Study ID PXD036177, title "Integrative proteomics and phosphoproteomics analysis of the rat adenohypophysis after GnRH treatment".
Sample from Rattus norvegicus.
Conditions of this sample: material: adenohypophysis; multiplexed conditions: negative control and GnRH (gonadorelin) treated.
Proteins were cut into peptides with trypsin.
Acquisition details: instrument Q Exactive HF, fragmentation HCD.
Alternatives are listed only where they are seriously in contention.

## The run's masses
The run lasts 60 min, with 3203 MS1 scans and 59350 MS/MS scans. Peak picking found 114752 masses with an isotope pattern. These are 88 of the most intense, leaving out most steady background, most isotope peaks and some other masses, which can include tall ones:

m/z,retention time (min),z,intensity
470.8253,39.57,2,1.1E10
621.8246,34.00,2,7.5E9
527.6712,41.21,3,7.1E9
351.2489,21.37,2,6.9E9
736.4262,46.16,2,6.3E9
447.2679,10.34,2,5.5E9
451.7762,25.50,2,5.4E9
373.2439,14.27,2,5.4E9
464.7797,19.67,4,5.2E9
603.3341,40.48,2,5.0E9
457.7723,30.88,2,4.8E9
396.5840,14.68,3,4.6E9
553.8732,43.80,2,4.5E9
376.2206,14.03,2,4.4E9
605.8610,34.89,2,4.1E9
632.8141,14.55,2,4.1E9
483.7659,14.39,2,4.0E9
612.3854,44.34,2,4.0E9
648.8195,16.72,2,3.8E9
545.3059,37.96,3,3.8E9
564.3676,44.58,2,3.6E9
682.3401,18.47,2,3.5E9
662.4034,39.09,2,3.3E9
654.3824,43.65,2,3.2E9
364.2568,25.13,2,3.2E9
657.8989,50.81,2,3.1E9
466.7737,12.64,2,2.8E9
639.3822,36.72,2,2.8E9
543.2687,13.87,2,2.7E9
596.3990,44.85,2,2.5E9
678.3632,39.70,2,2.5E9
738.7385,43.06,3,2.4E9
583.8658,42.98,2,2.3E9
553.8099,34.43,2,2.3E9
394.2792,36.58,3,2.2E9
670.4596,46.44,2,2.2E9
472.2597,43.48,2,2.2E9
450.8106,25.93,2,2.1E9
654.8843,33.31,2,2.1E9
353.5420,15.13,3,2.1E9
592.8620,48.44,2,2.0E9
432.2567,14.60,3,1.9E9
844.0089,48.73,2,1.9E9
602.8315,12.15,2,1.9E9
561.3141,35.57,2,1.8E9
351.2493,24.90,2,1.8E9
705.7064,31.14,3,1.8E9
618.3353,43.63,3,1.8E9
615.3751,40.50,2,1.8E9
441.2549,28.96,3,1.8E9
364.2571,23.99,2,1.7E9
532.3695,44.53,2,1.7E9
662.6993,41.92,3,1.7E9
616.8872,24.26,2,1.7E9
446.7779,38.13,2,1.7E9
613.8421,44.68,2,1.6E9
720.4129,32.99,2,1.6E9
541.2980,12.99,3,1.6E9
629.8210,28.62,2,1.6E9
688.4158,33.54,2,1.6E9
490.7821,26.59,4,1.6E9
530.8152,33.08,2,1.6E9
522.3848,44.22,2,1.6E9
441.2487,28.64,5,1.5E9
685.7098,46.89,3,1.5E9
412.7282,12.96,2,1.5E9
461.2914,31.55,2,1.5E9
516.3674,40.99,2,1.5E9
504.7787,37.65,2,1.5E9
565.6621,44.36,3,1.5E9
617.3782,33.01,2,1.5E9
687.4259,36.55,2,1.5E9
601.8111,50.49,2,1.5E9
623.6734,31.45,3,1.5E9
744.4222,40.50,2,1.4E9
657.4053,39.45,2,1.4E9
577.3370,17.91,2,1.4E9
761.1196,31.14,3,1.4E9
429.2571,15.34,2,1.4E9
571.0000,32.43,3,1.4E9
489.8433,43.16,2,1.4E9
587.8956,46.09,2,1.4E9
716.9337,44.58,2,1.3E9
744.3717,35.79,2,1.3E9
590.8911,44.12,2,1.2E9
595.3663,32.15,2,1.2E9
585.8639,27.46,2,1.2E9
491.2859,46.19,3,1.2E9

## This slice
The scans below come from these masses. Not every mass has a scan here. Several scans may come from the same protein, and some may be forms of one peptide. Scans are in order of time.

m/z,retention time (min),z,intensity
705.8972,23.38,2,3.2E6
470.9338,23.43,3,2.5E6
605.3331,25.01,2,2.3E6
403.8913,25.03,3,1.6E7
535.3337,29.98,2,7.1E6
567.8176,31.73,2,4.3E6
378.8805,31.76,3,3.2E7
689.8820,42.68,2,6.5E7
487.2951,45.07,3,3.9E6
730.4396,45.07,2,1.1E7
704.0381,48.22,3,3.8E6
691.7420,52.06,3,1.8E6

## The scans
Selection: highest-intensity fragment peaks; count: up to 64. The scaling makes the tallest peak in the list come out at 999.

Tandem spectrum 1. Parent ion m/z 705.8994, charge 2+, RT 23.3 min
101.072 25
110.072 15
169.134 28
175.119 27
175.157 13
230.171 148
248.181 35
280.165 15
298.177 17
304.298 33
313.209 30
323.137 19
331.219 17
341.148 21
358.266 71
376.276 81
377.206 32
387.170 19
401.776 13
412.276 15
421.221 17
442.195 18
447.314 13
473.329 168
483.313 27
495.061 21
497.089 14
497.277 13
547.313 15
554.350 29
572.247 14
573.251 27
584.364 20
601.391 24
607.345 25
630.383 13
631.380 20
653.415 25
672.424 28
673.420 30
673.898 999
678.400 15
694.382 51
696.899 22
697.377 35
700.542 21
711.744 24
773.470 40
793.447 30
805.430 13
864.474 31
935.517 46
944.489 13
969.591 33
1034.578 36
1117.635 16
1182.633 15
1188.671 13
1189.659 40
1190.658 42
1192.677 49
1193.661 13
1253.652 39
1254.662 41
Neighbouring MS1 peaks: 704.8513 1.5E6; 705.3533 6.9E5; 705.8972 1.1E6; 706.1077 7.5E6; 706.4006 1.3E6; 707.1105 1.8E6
Suggested sequence: [TMT6plex]-M[Oxidation]VAAVSC[Carbamidomethyl]AK[TMT6plex], 90%
From: Methylcrotonoyl-CoA carboxylase beta chain, mitochondrial (Mccc2, Q5XIT9)
Peaks accounted for: 230.171 is cleaved tag | 358.266 is y1-H2O | 376.276 is y1 | 377.206 is b1 | 412.276 is b2-CH4SO | 447.314 is y2 | 483.313 is b3-CH4SO | 547.313 is b3 | 554.350 is b4-CH4SO | 607.345 is y3 | 653.415 is b5-CH4SO | 673.898 is parent-CH4SO^2 | 694.382 is y4 | 696.899 is parent-H2O^2 | 697.377 is parent-NH3^2 | 793.447 is y5 | 864.474 is y6 | 935.517 is y7 | 1034.578 is y8

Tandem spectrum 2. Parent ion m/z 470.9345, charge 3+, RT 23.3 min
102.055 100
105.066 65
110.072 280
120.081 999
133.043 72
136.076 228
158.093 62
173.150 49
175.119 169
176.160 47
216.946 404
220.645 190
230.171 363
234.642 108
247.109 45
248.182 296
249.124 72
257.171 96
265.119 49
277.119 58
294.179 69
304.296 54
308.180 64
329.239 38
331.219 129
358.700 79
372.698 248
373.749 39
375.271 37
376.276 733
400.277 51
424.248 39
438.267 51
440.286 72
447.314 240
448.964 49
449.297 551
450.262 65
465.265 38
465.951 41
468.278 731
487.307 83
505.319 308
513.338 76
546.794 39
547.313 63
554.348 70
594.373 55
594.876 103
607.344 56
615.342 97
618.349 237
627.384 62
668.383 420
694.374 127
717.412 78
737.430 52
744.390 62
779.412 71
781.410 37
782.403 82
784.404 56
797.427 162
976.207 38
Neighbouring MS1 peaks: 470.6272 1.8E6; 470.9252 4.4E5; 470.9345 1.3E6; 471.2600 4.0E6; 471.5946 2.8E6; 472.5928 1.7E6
The same neutral mass as scan 1, in a different charge state and at about the same time. Shared peaks include scan 1's b3, y1, y2, y3 and y4.
Suggested sequence: [TMT6plex]-M[Oxidation]VAAVSC[Carbamidomethyl]AK[TMT6plex], 99%
From: Methylcrotonoyl-CoA carboxylase beta chain, mitochondrial (Mccc2, Q5XIT9)
Peaks accounted for: 133.043 is immonium C(cam) | 230.171 is cleaved tag | 376.276 is y1 | 447.314 is y2 | 547.313 is b3 | 554.348 is b4-CH4SO | 607.344 is y3 | 618.349 is b4 | 694.374 is y4 | 717.412 is b5
Probably co-isolated: [TMT6plex]-THFEYEK[TMT6plex], 3+, precursor 471.26. Ions: 468.278 is b2 | 505.319 is y2 | 615.342 is b3 | 668.383 is y3 | 744.390 is b4 | 797.427 is y4

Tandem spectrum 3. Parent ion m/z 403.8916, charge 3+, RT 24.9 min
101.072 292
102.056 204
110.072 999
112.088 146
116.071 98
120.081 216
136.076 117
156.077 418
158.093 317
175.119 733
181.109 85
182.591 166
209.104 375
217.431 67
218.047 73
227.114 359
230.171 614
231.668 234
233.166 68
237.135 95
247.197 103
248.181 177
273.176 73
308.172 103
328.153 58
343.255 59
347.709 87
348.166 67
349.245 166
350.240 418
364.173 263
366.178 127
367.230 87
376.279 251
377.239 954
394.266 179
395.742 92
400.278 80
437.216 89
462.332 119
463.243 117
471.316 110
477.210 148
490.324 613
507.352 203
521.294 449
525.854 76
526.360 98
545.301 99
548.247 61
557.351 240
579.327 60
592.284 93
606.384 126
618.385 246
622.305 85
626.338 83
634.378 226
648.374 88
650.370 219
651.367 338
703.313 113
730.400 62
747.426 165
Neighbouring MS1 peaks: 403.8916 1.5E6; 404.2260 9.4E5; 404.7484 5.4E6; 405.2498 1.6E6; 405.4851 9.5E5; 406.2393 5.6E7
Suggested sequence: [TMT6plex]-FIQEVHAH, 99%
From: Tyrosine-protein phosphatase non-receptor type 23 (Ptpn23, F1M951)
Peaks accounted for: 101.072 is immonium Q | 102.056 is immonium E | 110.072 is immonium H | 120.081 is immonium F | 156.077 is y1 | 182.591 is y3^2 | 209.104 is y2-H2O | 227.114 is y2 | 230.171 is cleaved tag | 308.172 is internal VHA | 348.166 is internal EVH-H2O | 349.245 is a1 | 364.173 is y3 | 366.178 is internal EVH | 377.239 is b1 | 437.216 is internal EVHA | 462.332 is a2 | 463.243 is y4 | 490.324 is b2 | 592.284 is y5 | 618.385 is b3 | 703.313 is y6-NH3 | 730.400 is b4-NH3 | 747.426 is b4

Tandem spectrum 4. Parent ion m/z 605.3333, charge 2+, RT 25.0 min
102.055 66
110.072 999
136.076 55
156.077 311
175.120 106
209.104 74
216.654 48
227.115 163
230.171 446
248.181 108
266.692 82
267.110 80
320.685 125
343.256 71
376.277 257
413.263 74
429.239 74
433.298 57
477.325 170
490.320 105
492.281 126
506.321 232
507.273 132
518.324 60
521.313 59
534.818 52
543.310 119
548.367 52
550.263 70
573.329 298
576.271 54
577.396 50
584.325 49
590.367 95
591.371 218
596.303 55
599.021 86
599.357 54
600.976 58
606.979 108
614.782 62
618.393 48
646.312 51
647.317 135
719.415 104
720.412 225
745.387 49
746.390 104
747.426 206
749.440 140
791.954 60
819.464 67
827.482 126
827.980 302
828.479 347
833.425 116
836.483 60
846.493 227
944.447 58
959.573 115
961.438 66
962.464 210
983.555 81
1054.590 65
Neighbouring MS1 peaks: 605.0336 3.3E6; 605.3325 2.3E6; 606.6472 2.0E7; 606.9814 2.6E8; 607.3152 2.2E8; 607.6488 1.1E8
The same neutral mass as scan 3, in a different charge state and at about the same time. The peaks in common include that scan's b2, b4, y1 and y2.
Suggested sequence: [TMT6plex]-FIQEVHAH, 99%
From: Tyrosine-protein phosphatase non-receptor type 23 (Ptpn23, F1M951)
Peaks accounted for: 102.055 is immonium E | 110.072 is immonium H | 156.077 is y1 | 209.104 is y2-H2O | 227.115 is y2 | 230.171 is cleaved tag | 490.320 is b2 | 492.281 is b6^2 | 747.426 is b4 | 828.479 is b5-H2O | 833.425 is y7 | 846.493 is b5 | 983.555 is b6 | 1054.590 is b7

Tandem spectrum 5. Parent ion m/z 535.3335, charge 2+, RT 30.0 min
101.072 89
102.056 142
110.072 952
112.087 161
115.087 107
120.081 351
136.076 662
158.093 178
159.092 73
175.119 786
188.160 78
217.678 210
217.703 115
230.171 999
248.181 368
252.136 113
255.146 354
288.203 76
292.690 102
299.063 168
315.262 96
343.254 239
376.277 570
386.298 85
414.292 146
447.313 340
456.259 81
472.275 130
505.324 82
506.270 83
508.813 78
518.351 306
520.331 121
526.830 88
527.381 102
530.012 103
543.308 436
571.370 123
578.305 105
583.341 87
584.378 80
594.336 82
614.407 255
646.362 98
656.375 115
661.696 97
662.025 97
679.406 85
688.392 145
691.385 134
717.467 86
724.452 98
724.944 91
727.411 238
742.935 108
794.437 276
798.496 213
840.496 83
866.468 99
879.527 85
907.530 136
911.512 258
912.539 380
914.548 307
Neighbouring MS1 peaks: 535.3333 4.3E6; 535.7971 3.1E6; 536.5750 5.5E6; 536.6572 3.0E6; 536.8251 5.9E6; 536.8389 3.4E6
Suggested sequence: [TMT6plex]-LALSPSPR, 98%
From: Integrator complex subunit 7 (Ints7, A0ABK0LTG8)
Peaks accounted for: 112.087 is immonium R-NH3 | 158.093 is y1-NH3 | 175.119 is y1 | 230.171 is cleaved tag | 255.146 is y2-NH3 | 315.262 is a1 | 343.254 is b1 | 386.298 is a2 | 414.292 is b2 | 456.259 is y4 | 527.381 is b3 | 614.407 is b4 | 656.375 is y6 | 727.411 is y7 | 798.496 is b6

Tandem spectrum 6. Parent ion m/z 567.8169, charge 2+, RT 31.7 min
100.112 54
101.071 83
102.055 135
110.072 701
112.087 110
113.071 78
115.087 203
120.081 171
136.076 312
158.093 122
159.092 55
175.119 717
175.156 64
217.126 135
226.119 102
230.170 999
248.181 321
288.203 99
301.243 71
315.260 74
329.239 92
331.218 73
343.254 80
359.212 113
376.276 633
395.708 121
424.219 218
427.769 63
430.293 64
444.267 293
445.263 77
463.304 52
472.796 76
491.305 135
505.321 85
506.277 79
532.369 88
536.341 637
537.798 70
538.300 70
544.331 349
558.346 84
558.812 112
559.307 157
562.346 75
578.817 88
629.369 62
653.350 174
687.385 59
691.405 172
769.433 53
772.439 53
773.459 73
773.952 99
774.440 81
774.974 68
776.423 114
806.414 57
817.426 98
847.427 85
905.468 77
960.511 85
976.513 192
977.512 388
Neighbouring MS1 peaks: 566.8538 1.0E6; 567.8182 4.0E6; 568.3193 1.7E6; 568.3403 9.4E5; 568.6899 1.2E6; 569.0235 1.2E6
Suggested sequence: [TMT6plex]-EFFHGLR, 99%
From: RNA-binding protein 12 (Rbm12, A0A9K3Y8G9)
Peaks accounted for: 102.055 is immonium E | 110.072 is immonium H | 112.087 is immonium R-NH3 | 120.081 is immonium F | 158.093 is y1-NH3 | 175.119 is y1 | 230.170 is cleaved tag | 288.203 is y2 | 331.218 is a1 | 359.212 is b1 | 395.708 is b4^2 | 424.219 is b5^2 | 506.277 is b2 | 558.812 is parent-H2O^2 | 559.307 is parent-NH3^2 | 653.350 is b3 | 776.423 is y6 | 847.427 is b5 | 960.511 is b6

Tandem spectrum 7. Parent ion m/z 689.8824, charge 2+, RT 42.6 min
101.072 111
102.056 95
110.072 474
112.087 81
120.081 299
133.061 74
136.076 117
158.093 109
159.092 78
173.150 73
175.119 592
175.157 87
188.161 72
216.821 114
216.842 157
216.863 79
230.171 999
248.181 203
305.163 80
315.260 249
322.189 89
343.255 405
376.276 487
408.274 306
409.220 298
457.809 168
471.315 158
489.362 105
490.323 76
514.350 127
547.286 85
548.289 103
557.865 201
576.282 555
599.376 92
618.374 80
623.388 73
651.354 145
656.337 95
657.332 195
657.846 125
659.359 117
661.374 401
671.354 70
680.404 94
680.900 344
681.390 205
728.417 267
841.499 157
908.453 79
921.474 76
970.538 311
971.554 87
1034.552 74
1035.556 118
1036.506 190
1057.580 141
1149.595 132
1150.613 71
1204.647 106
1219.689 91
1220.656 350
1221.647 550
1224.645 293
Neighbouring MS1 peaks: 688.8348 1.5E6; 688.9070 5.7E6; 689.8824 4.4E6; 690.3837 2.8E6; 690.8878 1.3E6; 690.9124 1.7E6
Suggested sequence: [TMT6plex]-LQQELESFR, 99%
From: Tyrosine-protein phosphatase non-receptor type 23 (Ptpn23, F1M951)
Peaks accounted for: 101.072 is immonium Q | 102.056 is immonium E | 112.087 is immonium R-NH3 | 120.081 is immonium F | 158.093 is y1-NH3 | 175.119 is y1 | 230.171 is cleaved tag | 305.163 is y2-NH3 | 315.260 is a1 | 322.189 is y2 | 343.255 is b1 | 409.220 is y3 | 471.315 is b2 | 599.376 is b3 | 651.354 is y5 | 728.417 is b4 | 841.499 is b5 | 908.453 is y7 | 970.538 is b6 | 1036.506 is y8 | 1057.580 is b7 | 1204.647 is b8

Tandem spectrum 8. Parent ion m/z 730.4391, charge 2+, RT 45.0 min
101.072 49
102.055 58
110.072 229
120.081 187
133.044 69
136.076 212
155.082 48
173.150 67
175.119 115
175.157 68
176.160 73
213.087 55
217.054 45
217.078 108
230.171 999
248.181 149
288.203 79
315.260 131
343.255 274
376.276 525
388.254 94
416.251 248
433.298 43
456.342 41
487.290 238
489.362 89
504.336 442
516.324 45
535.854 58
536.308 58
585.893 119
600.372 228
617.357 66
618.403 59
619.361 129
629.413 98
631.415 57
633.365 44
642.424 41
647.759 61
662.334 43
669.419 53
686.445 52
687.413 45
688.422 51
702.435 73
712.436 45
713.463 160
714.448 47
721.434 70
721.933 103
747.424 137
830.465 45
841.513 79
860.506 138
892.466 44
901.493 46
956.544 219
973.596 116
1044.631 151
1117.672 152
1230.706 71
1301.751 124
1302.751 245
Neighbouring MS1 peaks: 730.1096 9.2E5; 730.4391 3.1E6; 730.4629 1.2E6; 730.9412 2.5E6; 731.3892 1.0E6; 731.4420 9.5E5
Suggested sequence: [TMT6plex]-WALLQDQK[TMT6plex], 99%
From: a variant or close relative of Keratin, type II cytoskeletal 8 (Krt8, Q10758)
Peaks accounted for: 101.072 is immonium Q | 230.171 is cleaved tag | 376.276 is y1 | 388.254 is a1 | 416.251 is b1 | 487.290 is b2 | 504.336 is y2 | 600.372 is b3 | 619.361 is y3 | 713.463 is b4 | 721.434 is parent-H2O^2 | 721.933 is parent-NH3^2 | 747.424 is y4 | 841.513 is b5 | 860.506 is y5 | 956.544 is b6 | 973.596 is y6 | 1044.631 is y7

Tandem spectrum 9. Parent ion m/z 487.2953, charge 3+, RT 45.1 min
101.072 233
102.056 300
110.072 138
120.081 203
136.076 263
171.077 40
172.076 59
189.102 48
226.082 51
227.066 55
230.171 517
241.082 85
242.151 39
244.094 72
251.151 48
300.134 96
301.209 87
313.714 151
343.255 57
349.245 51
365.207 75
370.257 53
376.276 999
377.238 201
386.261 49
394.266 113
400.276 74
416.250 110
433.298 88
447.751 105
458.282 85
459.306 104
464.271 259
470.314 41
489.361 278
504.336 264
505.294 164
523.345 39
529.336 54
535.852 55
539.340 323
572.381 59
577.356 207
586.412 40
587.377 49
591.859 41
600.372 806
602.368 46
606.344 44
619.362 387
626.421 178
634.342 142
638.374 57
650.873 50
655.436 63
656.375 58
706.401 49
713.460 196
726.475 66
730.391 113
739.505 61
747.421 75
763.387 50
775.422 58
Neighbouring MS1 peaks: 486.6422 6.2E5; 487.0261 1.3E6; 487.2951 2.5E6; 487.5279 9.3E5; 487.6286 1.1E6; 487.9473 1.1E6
Same neutral mass as scan 8, at another charge and at about the same time. Shared peaks include that scan's b1, b3, b4, y1, y2, y3 and y4.
Suggested sequence: [TMT6plex]-WALLQDQK[TMT6plex], 98%
From: a variant or close relative of Keratin, type II cytoskeletal 8 (Krt8, Q10758)
Peaks accounted for: 101.072 is immonium Q | 230.171 is cleaved tag | 365.207 is y4-H2O^2 | 376.276 is y1 | 416.250 is b1 | 504.336 is y2 | 572.381 is a3 | 600.372 is b3 | 619.362 is y3 | 713.460 is b4 | 730.391 is y4-NH3 | 747.421 is y4

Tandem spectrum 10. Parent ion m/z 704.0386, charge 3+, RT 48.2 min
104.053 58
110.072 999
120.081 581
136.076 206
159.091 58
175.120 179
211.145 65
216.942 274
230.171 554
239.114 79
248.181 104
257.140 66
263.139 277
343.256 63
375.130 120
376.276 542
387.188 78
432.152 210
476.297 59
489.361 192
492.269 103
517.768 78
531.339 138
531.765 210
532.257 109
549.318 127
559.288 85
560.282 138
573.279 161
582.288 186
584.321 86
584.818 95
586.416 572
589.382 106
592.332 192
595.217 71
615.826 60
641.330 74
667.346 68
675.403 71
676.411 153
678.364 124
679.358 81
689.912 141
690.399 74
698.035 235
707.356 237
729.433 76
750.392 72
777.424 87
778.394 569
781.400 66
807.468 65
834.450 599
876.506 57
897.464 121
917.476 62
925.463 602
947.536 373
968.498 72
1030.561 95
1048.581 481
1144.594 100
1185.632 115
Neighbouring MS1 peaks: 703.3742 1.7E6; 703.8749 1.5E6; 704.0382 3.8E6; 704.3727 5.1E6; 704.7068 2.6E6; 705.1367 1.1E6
Suggested sequence: [TMT6plex]-FDSQAFHTIGVEFLNR, 99%
From: small monomeric GTPase (Rab9b, D3ZP15)
Peaks accounted for: 110.072 is immonium H | 120.081 is immonium F | 175.120 is y1 | 230.171 is cleaved tag | 239.114 is internal HT | 492.269 is b2 | 531.765 is b7^2 | 549.318 is y4 | 573.279 is b8-H2O^2 | 582.288 is b8^2 | 584.321 is y10-H2O^2 | 584.818 is y10-NH3^2 | 667.346 is b10^2 | 678.364 is y5 | 698.035 is parent-H2O^3 | 707.356 is b4 | 777.424 is y6 | 778.394 is b5 | 781.400 is b12^2 | 834.450 is y7 | 925.463 is b6 | 947.536 is y8 | 968.498 is b15^2 | 1030.561 is y9-H2O | 1048.581 is y9 | 1185.632 is y10

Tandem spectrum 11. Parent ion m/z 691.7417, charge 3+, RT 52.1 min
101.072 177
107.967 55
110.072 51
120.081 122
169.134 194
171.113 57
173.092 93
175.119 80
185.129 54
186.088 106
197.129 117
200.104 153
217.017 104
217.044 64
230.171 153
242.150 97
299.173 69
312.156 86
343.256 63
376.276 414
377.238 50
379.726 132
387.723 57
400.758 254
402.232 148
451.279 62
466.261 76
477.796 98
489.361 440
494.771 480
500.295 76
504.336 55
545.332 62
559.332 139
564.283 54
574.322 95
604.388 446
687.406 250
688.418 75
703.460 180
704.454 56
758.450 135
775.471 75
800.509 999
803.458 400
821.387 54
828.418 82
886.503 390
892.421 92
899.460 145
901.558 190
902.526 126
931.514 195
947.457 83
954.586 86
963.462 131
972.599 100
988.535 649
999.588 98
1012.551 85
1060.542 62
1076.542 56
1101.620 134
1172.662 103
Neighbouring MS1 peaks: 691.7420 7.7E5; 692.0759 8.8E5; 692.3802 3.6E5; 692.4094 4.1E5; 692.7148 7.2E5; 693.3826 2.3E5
Suggested sequence: [TMT6plex]-ISEMIQGLATPVDLK[TMT6plex], 99%
From: Integrator complex subunit 7 (Ints7, A0ABK0LTG8)
Peaks accounted for: 101.072 is immonium Q | 169.134 is internal PV-CO | 171.113 is internal GL | 173.092 is internal AT | 185.129 is internal LA | 186.088 is internal QG | 197.129 is internal PV | 230.171 is cleaved tag | 242.150 is internal IQ | 299.173 is internal IQG | 312.156 is internal PVD | 343.256 is b1 | 376.276 is y1 | 400.758 is y5^2 | 451.279 is y6^2 | 477.796 is y7-H2O^2 | 489.361 is y2 | 559.332 is b3 | 604.388 is y3 | 703.460 is y4 | 800.509 is y5 | 803.458 is b5 | 901.558 is y6 | 931.514 is b6 | 954.586 is y7-H2O | 972.599 is y7 | 988.535 is b7 | 1101.620 is b8 | 1172.662 is b9
Probably co-isolated: [TMT6plex]-MVGGIAQIIAAQEEM[Oxidation]LR, 3+, precursor 692.38. Ions: 175.119 is y1 | 564.283 is y4 | 574.322 is b4 | 687.406 is b5 | 758.450 is b6 | 821.387 is y6 | 886.503 is b7 | 892.421 is y7 | 963.462 is y8 | 999.588 is b8 | 1076.542 is y9

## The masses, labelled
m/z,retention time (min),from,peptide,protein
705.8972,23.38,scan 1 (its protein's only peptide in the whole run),[TMT6plex]-M[Oxidation]VAAVSC[Carbamidomethyl]AK[TMT6plex],Mccc2 (rests on one peptide)
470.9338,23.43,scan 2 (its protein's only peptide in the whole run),[TMT6plex]-M[Oxidation]VAAVSC[Carbamidomethyl]AK[TMT6plex],Mccc2 (rests on one peptide)
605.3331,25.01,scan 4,[TMT6plex]-FIQEVHAH,Ptpn23
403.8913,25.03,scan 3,[TMT6plex]-FIQEVHAH,Ptpn23
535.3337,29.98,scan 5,[TMT6plex]-LALSPSPR,Ints7
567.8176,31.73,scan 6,[TMT6plex]-EFFHGLR,Rbm12
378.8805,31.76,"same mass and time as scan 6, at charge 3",[TMT6plex]-EFFHGLR,Rbm12
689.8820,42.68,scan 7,[TMT6plex]-LQQELESFR,Ptpn23
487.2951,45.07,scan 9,[TMT6plex]-WALLQDQK[TMT6plex],a variant or close relative of Krt8
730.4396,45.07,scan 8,[TMT6plex]-WALLQDQK[TMT6plex],a variant or close relative of Krt8
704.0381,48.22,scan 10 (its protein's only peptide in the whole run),[TMT6plex]-FDSQAFHTIGVEFLNR,Rab9b (rests on one peptide)
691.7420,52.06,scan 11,[TMT6plex]-ISEMIQGLATPVDLK[TMT6plex],Ints7

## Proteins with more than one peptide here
- Scans 3, 4 and 7: 2 peptides of Tyrosine-protein phosphatase non-receptor type 23 (Ptpn23, F1M951). These scans cover residues 1204-1212 and 1400-1407 of its 1666 residues.
- Scans 5 and 11: 2 peptides of Integrator complex subunit 7 (Ints7, A0ABK0LTG8). These scans cover residues 188-202 and 814-821 of its 975 residues.